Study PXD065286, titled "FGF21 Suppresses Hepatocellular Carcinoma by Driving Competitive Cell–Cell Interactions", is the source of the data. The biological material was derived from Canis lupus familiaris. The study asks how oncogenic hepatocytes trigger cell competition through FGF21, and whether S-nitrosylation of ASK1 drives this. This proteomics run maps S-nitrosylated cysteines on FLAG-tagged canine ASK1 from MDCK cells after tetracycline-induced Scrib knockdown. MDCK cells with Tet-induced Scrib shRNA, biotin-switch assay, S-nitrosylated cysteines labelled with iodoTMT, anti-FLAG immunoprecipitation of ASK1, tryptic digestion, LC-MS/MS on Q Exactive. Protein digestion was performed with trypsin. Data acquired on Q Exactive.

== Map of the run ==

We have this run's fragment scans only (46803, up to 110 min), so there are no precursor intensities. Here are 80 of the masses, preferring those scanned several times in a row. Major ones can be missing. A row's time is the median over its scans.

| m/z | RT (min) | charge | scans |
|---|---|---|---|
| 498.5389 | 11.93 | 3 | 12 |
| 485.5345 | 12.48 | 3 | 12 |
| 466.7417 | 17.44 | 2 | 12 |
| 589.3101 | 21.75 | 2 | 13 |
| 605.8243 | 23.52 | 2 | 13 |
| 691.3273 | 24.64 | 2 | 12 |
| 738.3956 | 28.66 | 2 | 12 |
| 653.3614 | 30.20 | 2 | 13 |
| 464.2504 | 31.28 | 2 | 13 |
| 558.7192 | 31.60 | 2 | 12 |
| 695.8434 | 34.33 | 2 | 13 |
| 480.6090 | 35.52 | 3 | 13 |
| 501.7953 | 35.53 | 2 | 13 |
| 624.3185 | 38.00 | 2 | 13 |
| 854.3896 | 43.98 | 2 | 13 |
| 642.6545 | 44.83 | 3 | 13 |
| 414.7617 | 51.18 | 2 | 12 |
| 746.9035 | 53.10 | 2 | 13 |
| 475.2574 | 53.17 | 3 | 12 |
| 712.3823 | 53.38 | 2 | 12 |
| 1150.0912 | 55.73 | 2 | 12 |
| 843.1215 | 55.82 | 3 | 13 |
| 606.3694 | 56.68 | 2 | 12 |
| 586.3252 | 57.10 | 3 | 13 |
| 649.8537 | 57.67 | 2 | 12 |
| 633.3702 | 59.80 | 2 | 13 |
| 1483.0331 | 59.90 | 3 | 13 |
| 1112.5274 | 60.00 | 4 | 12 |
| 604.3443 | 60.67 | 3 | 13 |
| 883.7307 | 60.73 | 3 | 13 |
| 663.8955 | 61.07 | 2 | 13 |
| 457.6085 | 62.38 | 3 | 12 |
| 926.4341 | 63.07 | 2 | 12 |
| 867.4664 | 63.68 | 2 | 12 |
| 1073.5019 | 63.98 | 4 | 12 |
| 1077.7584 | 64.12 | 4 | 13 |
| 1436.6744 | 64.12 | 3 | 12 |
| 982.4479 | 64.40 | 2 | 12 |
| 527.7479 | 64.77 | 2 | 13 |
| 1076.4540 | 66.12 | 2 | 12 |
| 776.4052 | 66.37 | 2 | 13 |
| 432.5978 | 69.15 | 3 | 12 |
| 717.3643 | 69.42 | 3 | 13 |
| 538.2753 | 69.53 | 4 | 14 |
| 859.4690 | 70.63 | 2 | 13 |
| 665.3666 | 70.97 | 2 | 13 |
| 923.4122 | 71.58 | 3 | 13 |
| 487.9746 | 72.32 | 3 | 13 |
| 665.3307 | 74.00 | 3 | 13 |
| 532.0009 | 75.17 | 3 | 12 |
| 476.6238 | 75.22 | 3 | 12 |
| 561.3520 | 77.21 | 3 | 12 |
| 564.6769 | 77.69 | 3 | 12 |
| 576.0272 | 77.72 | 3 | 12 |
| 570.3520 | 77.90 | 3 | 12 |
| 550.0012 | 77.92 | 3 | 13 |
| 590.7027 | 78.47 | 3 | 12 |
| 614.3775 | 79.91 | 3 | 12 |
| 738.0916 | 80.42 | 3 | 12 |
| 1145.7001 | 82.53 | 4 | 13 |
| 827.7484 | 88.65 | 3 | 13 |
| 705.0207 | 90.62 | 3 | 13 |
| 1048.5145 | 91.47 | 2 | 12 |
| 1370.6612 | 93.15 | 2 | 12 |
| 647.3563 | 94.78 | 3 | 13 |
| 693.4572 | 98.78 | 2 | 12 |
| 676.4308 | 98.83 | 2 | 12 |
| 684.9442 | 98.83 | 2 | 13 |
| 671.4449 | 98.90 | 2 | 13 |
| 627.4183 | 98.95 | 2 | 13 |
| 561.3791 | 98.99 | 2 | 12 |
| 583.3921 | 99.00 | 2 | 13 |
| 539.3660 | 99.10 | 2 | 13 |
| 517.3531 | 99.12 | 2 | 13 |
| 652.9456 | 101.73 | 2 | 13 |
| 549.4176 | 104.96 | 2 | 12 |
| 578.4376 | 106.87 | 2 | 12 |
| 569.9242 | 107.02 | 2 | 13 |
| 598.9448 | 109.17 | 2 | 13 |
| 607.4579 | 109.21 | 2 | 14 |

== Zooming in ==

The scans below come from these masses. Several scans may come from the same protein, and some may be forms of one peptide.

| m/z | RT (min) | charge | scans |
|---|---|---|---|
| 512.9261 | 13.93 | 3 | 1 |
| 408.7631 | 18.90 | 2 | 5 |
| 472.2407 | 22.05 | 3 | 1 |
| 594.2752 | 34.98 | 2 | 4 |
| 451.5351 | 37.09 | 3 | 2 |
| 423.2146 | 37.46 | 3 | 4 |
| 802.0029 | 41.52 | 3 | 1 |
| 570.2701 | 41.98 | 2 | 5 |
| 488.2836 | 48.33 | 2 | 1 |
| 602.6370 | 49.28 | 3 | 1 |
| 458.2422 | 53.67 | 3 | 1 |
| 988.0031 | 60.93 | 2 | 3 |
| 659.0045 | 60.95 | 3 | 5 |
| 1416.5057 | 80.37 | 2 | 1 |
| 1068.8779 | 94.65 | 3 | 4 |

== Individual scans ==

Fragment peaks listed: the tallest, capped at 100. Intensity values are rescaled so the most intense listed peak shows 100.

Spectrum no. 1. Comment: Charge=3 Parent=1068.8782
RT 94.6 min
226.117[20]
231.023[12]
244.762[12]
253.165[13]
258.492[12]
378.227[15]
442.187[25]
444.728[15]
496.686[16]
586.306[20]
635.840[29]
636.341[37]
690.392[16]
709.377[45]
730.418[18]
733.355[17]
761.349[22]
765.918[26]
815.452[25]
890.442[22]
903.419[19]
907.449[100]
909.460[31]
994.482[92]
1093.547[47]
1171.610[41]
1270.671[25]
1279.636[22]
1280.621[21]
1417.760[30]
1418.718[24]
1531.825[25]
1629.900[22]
Proposed sequence: LRPLSYPQTDVFLVC[+45.9877]FSVVSPSSFENVK
Posterior probability: 90%
Alternative assignments: none
Ion assignments:
226.117: internal PQ
253.165: b2-17
586.306: b10(2+)
635.840: b11(2+)
636.341: y5
709.377: b12(2+)
730.418: b6
765.918: b13(2+)
815.452: b14(2+)
907.449: y8
994.482: y9
1093.547: y10
1171.610: b10
1270.671: b11
1279.636: y12
1417.760: b12
1629.900: b14

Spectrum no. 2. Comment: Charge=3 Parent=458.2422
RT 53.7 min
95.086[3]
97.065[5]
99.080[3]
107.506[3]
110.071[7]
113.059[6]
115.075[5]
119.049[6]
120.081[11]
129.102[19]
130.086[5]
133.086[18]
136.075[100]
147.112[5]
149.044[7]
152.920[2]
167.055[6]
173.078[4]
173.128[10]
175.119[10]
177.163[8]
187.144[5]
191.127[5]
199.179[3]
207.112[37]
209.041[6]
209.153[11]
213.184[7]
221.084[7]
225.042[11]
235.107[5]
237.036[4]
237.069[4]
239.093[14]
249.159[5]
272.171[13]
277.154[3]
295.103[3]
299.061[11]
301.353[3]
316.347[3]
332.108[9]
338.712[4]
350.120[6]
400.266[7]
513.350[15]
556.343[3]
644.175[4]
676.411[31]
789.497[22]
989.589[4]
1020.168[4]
Proposed sequence: AYC[+45.9877]SILYLKPR
Posterior probability: 90%
Alternative assignments: none
Ion assignments:
136.075: Imm-Y
175.119: y1
207.112: a2
209.041: internal C[+45.9877]S-28
235.107: b2
237.036: internal C[+45.9877]S
249.159: internal LY-28
272.171: y2
277.154: internal LY
332.108: internal C[+45.9877]SI-18
338.712: y5(2+)
350.120: internal C[+45.9877]SI
400.266: y3
513.350: y4
676.411: y5
789.497: y6

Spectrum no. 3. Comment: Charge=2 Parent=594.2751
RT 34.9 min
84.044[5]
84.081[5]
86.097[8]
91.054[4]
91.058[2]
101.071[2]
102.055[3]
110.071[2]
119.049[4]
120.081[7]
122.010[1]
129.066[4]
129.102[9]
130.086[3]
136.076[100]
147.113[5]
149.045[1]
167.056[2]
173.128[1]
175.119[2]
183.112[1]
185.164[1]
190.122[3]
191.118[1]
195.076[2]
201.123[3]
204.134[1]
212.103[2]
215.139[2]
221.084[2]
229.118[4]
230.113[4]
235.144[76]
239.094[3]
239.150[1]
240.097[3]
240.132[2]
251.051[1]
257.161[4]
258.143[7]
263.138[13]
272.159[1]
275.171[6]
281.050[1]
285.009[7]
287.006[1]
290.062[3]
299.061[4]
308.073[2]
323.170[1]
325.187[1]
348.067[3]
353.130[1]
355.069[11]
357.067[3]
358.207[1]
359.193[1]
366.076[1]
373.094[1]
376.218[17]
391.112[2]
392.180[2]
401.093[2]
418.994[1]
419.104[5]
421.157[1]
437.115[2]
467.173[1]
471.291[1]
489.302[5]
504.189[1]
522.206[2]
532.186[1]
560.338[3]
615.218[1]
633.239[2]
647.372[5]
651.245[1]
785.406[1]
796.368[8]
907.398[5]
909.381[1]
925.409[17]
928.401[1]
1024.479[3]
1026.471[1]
Proposed sequence: YVEC[+45.9877]SALTQK
Posterior probability: 90%
Alternative assignments: none
Ion assignments:
84.044: Imm-E-18
84.081: Imm-K-17
86.097: Imm-L/I
101.071: Imm-Q
102.055: Imm-E
129.102: y1-18
130.086: y1-17
136.076: Imm-Y
147.113: y1
201.123: internal VE-28
212.103: internal TQ-18
215.139: internal LT
229.118: internal VE
230.113: internal TQ
235.144: a2
257.161: y2-18
258.143: y2-17
263.138: b2
272.159: y5-17(2+)
275.171: y2
290.062: internal C[+45.9877]SA-18
308.073: internal C[+45.9877]SA
348.067: internal EC[+45.9877]S-18
358.207: y3-18
359.193: y3-17
366.076: internal EC[+45.9877]S
376.218: y3
392.180: b3
421.157: internal C[+45.9877]SAL
437.115: internal EC[+45.9877]SA
471.291: y4-18
489.302: y4
560.338: y5
647.372: y6
796.368: y7
907.398: y8-18
925.409: y8
1024.479: y9

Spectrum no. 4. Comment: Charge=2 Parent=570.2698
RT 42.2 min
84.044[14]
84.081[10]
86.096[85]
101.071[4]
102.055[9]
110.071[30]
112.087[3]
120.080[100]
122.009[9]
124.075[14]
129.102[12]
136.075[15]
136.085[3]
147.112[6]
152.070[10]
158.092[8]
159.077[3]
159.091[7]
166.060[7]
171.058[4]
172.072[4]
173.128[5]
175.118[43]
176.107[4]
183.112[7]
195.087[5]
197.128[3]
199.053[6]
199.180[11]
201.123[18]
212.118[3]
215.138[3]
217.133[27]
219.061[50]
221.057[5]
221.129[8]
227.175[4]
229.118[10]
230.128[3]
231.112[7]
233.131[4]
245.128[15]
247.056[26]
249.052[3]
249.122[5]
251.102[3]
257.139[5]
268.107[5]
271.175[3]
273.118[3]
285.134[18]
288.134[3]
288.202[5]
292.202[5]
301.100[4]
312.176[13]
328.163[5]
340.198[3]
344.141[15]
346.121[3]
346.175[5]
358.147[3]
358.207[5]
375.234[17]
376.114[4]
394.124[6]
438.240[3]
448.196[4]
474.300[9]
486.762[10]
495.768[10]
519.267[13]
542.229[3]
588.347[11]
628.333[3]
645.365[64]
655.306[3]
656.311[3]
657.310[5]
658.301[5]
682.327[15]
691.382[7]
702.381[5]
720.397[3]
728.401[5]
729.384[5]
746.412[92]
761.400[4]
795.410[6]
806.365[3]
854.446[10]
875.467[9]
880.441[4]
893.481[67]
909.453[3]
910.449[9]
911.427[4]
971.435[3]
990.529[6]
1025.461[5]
Proposed sequence: C[+45.9877]PFTGNVSIR
Posterior probability: 90%
Alternative assignments: none
Ion assignments:
86.096: Imm-L/I
112.087: Imm-R-17
120.080: Imm-F
122.009: a1
158.092: y1-17
159.077: internal TG
172.072: internal GN
173.128: internal SI-28
175.118: y1
183.112: internal SI-18
201.123: internal SI
217.133: internal PF-28
219.061: a2
221.129: internal FT-28
231.112: internal FT-18
245.128: internal PF
247.056: b2
249.122: internal FT
271.175: y2-17
273.118: internal TGN
288.202: y2
328.163: internal PFT-18
346.175: internal PFT
358.207: y3-17
375.234: y3
376.114: b3-18
394.124: b3
438.240: y8-18(2+)
474.300: y4
486.762: y9-18(2+)
495.768: y9(2+)
588.347: y5
628.333: y6-17
645.365: y6
728.401: y7-18
729.384: y7-17
746.412: y7
875.467: y8-18
893.481: y8
990.529: y9

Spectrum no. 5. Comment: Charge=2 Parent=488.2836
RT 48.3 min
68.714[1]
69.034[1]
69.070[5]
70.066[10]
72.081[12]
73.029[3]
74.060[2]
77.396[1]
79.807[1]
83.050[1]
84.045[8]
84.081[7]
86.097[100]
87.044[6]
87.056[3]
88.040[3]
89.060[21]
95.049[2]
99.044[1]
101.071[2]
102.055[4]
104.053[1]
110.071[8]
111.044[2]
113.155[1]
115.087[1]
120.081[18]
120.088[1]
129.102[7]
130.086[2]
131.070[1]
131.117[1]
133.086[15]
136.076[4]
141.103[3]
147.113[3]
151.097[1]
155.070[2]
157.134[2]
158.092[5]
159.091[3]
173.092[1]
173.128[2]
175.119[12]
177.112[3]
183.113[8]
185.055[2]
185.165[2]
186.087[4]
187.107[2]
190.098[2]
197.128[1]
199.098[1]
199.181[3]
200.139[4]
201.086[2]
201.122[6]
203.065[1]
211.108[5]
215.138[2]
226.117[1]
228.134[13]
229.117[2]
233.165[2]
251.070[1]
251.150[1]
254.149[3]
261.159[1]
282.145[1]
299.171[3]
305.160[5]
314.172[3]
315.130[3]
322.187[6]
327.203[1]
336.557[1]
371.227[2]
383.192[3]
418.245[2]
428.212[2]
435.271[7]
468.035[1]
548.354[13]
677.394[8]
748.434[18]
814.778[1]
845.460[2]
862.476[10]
Proposed sequence: INAELLFR
Posterior probability: 99%
Alternative assignments: none
Ion assignments:
84.045: Imm-E-18
86.097: Imm-L/I
87.056: Imm-N
102.055: Imm-E
120.081: Imm-F
158.092: y1-17
173.092: internal AE-28
175.119: y1
186.087: internal NA
200.139: a2
201.086: internal AE
211.108: b2-17
228.134: b2
233.165: internal LF-28
261.159: internal LF
282.145: b3-17
299.171: b3
305.160: y2-17
314.172: internal AEL
315.130: internal NAE
322.187: y2
418.245: y3-17
428.212: b4
435.271: y3
548.354: y4
677.394: y5
748.434: y6
862.476: y7

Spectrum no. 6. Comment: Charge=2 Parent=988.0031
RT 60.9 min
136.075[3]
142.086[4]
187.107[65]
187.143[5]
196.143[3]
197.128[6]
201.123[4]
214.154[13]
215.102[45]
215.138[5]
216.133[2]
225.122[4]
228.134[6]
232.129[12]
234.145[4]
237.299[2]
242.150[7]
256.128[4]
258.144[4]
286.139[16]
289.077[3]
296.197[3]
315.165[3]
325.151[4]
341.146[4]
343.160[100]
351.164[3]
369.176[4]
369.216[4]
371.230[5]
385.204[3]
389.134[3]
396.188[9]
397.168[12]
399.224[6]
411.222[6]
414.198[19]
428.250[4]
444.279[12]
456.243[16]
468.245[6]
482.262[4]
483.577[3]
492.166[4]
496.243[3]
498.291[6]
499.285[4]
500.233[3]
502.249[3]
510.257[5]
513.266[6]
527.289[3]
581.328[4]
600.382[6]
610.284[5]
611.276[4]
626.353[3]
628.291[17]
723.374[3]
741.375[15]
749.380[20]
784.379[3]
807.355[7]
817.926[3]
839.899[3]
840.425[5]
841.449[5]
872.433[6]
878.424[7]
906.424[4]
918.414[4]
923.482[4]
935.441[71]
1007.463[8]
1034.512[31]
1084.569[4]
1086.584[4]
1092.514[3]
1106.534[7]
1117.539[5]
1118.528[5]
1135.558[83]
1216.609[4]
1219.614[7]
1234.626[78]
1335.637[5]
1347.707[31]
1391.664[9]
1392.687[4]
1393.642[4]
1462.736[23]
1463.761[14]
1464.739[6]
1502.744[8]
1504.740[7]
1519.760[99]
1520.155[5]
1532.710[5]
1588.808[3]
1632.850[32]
Proposed sequence: DVQIGDIVTVGEC[+45.9877]RPLSK
Posterior probability: 90%
Alternative assignments: none
Ion assignments:
187.107: a2
201.123: internal VT
214.154: internal QI-28
215.102: b2
216.133: y2-18
228.134: internal VQ
234.145: y2
242.150: internal QI
258.144: internal TVG
286.139: internal IGD
315.165: a3
325.151: b3-18
343.160: b3
385.204: internal GDIV
399.224: internal IGDI
414.198: internal QIGD
428.250: a4
444.279: y4
456.243: b4
492.166: internal GEC[+45.9877]R
496.243: b5-17
513.266: b5
600.382: y5
610.284: b6-18
628.291: b6
741.375: b7
749.380: y6
872.433: y16-17(2+)
878.424: y7
918.414: y8-17
923.482: b9-18
935.441: y8
1034.512: y9
1117.539: y10-18
1118.528: y10-17
1135.558: y10
1216.609: y11-18
1234.626: y11
1347.707: y12
1462.736: y13
1502.744: y14-17
1519.760: y14
1632.850: y15

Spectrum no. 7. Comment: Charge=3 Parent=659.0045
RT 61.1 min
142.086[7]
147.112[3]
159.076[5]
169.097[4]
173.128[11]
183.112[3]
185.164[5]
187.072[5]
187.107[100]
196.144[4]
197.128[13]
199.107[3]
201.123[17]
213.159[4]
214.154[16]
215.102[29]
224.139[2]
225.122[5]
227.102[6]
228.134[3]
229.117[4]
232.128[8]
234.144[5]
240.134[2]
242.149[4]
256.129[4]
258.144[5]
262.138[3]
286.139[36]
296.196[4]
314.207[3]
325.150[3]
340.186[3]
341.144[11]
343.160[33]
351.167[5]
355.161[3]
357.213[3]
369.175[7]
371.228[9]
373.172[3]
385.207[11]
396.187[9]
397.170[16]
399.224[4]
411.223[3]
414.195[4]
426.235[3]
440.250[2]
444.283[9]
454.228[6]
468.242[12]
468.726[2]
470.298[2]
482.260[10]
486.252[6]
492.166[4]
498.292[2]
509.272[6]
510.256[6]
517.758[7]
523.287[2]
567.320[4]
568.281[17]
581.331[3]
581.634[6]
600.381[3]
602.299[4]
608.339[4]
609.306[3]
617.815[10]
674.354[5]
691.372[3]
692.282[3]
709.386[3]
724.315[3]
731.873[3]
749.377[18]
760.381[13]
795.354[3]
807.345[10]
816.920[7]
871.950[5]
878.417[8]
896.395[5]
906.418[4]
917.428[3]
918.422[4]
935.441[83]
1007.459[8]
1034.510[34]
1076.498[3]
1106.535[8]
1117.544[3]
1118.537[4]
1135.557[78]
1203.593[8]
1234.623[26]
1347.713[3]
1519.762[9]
Same neutral mass as scan 6, at another charge and at about the same time. The peaks in common include scan 6's y6, y7, y8, y9, y10, y11, y12 and y14.
Proposed sequence: DVQIGDIVTVGEC[+45.9877]RPLSK
Posterior probability: 90%
Alternative assignments: none
Ion assignments:
147.112: y1
159.076: internal GE-28
173.128: internal VT-28
183.112: internal VT-18
185.164: internal IV-28
187.072: internal GE
187.107: a2
201.123: internal VT
213.159: internal IV
214.154: internal QI-28
215.102: b2
228.134: internal VQ
229.117: internal DI
234.144: y2
240.134: internal TVG-18
242.149: internal QI
258.144: internal TVG
286.139: internal IGD
296.196: internal IVT-18
314.207: internal IVT
325.150: b3-18
343.160: b3
357.213: internal VTVG
385.207: internal GDIV
399.224: internal IGDI
414.195: internal QIGD
444.283: y4
492.166: internal GEC[+45.9877]R
517.758: y9(2+)
568.281: y10(2+)
600.381: y5
609.306: y11-17(2+)
617.815: y11(2+)
674.354: y12(2+)
731.873: y13(2+)
749.377: y6
760.381: y14(2+)
816.920: y15(2+)
871.950: y16-18(2+)
878.417: y7
917.428: y8-18
918.422: y8-17
935.441: y8
1034.510: y9
1117.544: y10-18
1118.537: y10-17
1135.557: y10
1234.623: y11
1347.713: y12
1519.762: y14

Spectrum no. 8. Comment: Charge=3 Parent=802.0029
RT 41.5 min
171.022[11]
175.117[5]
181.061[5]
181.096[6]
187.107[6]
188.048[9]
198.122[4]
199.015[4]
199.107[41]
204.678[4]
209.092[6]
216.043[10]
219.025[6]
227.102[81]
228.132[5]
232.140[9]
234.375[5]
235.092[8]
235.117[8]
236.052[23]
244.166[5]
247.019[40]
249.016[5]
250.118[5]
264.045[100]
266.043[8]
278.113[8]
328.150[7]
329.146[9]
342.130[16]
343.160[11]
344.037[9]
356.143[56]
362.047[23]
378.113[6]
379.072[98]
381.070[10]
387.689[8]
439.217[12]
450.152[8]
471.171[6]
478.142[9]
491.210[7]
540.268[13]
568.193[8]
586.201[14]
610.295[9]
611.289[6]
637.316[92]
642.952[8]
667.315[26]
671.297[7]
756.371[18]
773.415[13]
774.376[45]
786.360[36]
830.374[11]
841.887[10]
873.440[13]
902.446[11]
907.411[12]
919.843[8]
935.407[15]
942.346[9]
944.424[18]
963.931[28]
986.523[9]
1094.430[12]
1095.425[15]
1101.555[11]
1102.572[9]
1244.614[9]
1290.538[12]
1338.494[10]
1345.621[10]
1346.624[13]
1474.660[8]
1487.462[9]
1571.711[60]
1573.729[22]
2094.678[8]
Proposed sequence: NC[+45.9877]DVPEEPEDEDLVHPTYEK
Posterior probability: 90%
Alternative assignments: none
Ion assignments:
181.096: internal PT-18
199.107: internal PT
209.092: internal PE-18
227.102: internal PE
235.117: internal HP
236.052: a2
247.019: b2-17
264.045: b2
342.130: internal PED
356.143: internal PEE
362.047: b3-17
379.072: b3
387.689: y6(2+)
439.217: y3
471.171: internal EPED
478.142: b4
491.210: internal PTYE
540.268: y4
586.201: internal PEDED
637.316: y5
756.371: y6-18
774.376: y6
786.360: y13(2+)
841.887: y14-18(2+)
873.440: y7
963.931: y16(2+)
986.523: y8
1101.555: y9
1345.621: y11
1346.624: y11 isotope
1474.660: y12
1571.711: y13

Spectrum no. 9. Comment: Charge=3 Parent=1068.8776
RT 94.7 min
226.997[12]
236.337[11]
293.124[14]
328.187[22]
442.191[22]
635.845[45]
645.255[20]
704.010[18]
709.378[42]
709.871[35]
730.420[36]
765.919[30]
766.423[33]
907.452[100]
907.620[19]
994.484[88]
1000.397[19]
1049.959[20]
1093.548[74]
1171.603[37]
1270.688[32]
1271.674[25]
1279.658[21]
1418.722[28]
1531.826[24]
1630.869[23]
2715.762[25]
The same precursor as scan 1 and at about the same time. Shared peaks include scan 1's b11, b11(2+), b12(2+), b13(2+), y8, y9, y10 and y12.
Proposed sequence: LRPLSYPQTDVFLVC[+45.9877]FSVVSPSSFENVK
Posterior probability: 90%
Alternative assignments: none
Ion assignments:
442.191: internal PQTD
635.845: b11(2+)
709.378: b12(2+)
730.420: b6
765.919: b13(2+)
766.423: b13(2+) isotope
907.452: y8
994.484: y9
1093.548: y10
1171.603: b10
1270.688: b11
1279.658: y12

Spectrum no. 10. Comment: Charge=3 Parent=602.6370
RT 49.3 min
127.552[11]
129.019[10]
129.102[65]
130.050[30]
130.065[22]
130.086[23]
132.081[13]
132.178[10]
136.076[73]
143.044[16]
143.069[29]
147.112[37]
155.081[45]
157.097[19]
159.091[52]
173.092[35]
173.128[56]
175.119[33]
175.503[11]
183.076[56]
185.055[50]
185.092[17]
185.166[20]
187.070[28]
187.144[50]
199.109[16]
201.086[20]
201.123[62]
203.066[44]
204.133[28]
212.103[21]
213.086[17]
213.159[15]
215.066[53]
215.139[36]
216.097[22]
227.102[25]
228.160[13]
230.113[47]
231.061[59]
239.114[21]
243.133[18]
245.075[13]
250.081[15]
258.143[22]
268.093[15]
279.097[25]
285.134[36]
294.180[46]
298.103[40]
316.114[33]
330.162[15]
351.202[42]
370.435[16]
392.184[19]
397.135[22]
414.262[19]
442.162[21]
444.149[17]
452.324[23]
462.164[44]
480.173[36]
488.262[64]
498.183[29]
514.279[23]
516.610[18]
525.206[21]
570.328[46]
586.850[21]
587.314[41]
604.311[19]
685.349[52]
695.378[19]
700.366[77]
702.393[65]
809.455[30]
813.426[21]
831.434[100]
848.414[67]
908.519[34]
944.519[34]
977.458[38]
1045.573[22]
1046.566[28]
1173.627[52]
Proposed sequence: not identified

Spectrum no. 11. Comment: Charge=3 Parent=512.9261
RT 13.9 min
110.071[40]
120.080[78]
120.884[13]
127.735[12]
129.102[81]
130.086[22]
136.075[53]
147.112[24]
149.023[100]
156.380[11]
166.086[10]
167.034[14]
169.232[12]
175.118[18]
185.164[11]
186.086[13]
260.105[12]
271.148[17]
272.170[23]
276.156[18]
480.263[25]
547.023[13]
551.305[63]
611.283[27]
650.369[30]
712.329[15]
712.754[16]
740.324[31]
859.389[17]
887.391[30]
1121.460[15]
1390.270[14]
Proposed sequence: NRPNEEFVAAHPR
Posterior probability: 99%
Alternative assignments: none
Ion assignments:
110.071: Imm-H
120.080: Imm-F
175.118: y1
271.148: b2
272.170: y2
276.156: y5(2+)
480.263: y4
551.305: y5
611.283: b5
650.369: y6
712.329: a6
740.324: b6
887.391: b7

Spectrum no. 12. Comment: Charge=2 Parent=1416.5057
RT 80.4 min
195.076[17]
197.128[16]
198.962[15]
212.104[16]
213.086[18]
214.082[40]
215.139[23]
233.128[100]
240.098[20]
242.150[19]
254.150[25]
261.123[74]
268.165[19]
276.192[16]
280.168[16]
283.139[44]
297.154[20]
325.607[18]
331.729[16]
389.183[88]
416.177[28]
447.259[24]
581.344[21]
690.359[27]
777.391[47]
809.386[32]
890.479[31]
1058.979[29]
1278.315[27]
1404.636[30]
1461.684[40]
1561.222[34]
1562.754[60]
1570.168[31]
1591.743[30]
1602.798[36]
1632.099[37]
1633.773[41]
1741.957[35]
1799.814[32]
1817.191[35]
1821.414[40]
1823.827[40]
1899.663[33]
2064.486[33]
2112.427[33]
Proposed sequence: none found

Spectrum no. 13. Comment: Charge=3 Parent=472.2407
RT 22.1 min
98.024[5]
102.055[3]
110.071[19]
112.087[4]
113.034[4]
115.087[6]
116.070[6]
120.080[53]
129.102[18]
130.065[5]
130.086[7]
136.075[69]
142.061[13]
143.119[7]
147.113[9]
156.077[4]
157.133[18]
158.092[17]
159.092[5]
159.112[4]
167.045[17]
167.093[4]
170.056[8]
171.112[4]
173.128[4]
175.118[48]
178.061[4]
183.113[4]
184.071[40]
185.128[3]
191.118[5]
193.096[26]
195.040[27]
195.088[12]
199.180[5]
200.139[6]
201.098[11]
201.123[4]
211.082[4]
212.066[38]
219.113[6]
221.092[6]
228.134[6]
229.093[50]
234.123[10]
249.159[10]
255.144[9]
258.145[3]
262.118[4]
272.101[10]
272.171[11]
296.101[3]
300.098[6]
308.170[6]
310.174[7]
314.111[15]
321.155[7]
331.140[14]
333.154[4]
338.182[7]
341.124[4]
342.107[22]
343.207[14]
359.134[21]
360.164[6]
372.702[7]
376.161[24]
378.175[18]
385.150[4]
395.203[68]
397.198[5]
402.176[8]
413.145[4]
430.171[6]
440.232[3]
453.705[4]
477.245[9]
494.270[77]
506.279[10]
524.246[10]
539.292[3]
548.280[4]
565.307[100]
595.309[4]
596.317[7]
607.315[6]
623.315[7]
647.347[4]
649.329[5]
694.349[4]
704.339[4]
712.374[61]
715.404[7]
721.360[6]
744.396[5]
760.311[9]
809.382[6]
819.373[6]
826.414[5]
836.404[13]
Proposed sequence: GHLSEVANTYAPR
Posterior probability: 99%
Alternative assignments: none
Ion assignments:
102.055: Imm-E
110.071: Imm-H
112.087: Imm-R-17
136.075: Imm-Y
158.092: y1-17
167.093: a2
175.118: y1
195.088: b2
255.144: y2-17
272.171: y2
308.170: b3
343.207: y3
395.203: b4
524.246: b5
607.315: y5
623.315: b6
694.349: b7
704.339: y6-17
721.360: y6
Probably co-isolated: NNFAVGYR, 2+, precursor 470.74. Ions: b2 229.093, y2 338.182, b3 376.161, y4 494.270, y5 565.307, y6 712.374, y7 826.414

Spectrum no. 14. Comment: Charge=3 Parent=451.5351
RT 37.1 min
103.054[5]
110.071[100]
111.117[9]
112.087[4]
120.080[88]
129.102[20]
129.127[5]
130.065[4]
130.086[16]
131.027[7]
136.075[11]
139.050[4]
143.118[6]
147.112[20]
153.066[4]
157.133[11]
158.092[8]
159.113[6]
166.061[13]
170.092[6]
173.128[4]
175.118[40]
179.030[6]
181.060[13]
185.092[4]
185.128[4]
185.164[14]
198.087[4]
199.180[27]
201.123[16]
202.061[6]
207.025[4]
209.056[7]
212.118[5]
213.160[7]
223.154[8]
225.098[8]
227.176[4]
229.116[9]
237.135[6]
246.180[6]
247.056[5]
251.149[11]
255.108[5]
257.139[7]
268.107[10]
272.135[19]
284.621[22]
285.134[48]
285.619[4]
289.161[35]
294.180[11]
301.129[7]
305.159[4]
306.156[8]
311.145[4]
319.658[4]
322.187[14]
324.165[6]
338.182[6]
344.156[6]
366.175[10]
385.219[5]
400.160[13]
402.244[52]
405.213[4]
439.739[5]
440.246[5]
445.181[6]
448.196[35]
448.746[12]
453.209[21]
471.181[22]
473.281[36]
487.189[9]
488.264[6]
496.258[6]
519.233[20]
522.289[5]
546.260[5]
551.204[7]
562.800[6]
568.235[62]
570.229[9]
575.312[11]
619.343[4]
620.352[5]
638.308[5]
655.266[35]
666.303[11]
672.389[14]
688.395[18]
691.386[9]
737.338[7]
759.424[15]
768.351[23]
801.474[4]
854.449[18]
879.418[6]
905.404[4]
Proposed sequence: NM[+15.9949]SVHLSPC[+45.9877]FR
Posterior probability: 90%
Alternative assignments: none
Ion assignments:
110.071: Imm-H
112.087: Imm-R-17
120.080: Imm-F
158.092: y1-17
175.118: y1
198.087: b2-64
284.621: y4(2+)
305.159: y2-17
306.156: internal SVH-18
322.187: y2
324.165: internal SVH
338.182: internal HLS
453.209: y7(2+)
471.181: y3
546.260: y9(2+)
551.204: y4-17
568.235: y4
655.266: y5
768.351: y6
905.404: y7

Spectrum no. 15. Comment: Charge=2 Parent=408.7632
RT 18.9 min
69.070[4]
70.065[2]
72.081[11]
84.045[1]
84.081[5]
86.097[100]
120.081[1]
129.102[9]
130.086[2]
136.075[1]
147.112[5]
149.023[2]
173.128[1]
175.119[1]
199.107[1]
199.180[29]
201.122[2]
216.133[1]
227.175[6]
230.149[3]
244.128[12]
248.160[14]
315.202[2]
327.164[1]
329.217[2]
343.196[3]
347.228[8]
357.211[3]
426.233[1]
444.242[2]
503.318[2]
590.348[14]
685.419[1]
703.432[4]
Proposed sequence: ILSGVVTK
Posterior probability: 99%
Alternative assignments: none
Ion assignments:
72.081: Imm-V
84.081: Imm-K-17
86.097: Imm-L/I
129.102: y1-18
130.086: y1-17
147.112: y1
173.128: internal LS-28
199.180: a2
201.122: internal LS
227.175: b2
230.149: y2-18
244.128: internal SGV
248.160: y2
329.217: y3-18
343.196: internal SGVV
347.228: y3
357.211: internal LSGV
503.318: y5
590.348: y6
685.419: y7-18
703.432: y7

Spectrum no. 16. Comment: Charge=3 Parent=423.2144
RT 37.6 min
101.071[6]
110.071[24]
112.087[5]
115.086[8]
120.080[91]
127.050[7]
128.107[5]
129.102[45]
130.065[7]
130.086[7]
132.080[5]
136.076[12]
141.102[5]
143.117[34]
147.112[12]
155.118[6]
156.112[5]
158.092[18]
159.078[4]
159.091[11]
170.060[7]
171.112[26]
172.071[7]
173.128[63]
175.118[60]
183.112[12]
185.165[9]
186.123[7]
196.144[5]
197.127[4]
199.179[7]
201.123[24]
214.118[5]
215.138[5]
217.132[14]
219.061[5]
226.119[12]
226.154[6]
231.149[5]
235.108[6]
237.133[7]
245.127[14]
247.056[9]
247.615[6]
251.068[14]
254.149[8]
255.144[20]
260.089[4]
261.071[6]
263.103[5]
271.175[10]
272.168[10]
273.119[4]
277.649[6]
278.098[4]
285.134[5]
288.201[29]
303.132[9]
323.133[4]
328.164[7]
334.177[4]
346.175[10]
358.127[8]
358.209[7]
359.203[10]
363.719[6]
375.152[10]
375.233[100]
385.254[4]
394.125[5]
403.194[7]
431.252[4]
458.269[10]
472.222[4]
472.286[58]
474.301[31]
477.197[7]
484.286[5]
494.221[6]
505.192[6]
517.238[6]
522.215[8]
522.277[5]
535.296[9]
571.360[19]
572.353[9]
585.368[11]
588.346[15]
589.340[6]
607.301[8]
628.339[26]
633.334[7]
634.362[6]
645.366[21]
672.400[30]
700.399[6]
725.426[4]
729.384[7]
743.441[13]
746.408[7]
Compared with scan 4, this peptide measures about 128.10 Da heavier. The peaks in common include scan 4's y1, y2, y3, y4, y5, y6 and y7. Shifted by that mass: that scan's b2 to 375.152 (b3 here), b3 to 522.215 (b4 here).
Proposed sequence: KC[+45.9877]PFTGNVSIR
Posterior probability: 90%
Alternative assignments: none
Ion assignments:
112.087: Imm-R-17
120.080: Imm-F
158.092: y1-17
175.118: y1
260.089: b2-18
261.071: b2-17
271.175: y2-17
273.119: internal TGN
278.098: b2
288.201: y2
303.132: b5-18(2+)
328.164: internal PFT-18
346.175: internal PFT
358.127: b3-17
358.209: y3-17
375.152: b3
375.233: y3
394.125: internal C[+45.9877]PF
403.194: internal PFTG
474.301: y4
494.221: a4
505.192: b4-17
517.238: internal PFTGN
522.215: b4
588.346: y5
628.339: y6-17
645.366: y6
729.384: y7-17
746.408: y7

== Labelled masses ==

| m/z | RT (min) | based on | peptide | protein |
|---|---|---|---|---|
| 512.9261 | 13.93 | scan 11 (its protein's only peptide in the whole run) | NRPNEEFVAAHPR | TBCE (rests on one peptide) |
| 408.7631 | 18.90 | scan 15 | ILSGVVTK | RPS11 |
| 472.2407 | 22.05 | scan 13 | GHLSEVANTYAPR | MORC3 |
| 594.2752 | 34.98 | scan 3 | YVEC[+45.9877]SALTQK | CDC42 |
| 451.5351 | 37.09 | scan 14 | NM[+15.9949]SVHLSPC[+45.9877]FR | RPS11 |
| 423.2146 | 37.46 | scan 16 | KC[+45.9877]PFTGNVSIR | RPS11 |
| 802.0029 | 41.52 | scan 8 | NC[+45.9877]DVPEEPEDEDLVHPTYEK | MORC3 |
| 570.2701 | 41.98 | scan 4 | C[+45.9877]PFTGNVSIR | RPS11 |
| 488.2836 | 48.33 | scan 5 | INAELLFR | MORC3 |
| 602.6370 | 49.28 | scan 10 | unassigned | - |
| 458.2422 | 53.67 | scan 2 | AYC[+45.9877]SILYLKPR | MORC3 |
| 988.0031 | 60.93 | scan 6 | DVQIGDIVTVGEC[+45.9877]RPLSK | a variant or close relative of RPS11 |
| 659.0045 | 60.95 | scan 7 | DVQIGDIVTVGEC[+45.9877]RPLSK | a variant or close relative of RPS11 |
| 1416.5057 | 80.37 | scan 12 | unassigned | - |
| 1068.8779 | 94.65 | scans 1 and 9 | LRPLSYPQTDVFLVC[+45.9877]FSVVSPSSFENVK | CDC42 |

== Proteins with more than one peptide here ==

- Scans 1, 3 and 9: 2 peptides of Cell division control protein 42 homolog (CDC42, P60952). These scans cover residues 67-94 and 154-163 of its 191 residues.
- Scans 2, 5, 8 and 13: 4 peptides of MORC family CW-type zinc finger 3 (MORC3, A0A8C0T7S3). These scans cover residues 253-263, 445-464, 485-492 and 511-523 of its 939 residues.
- Scans 4, 6, 7, 14, 15 and 16: 5 peptides of Small ribosomal subunit protein uS17 (RPS11, Q9XSU4) or of its close relatives.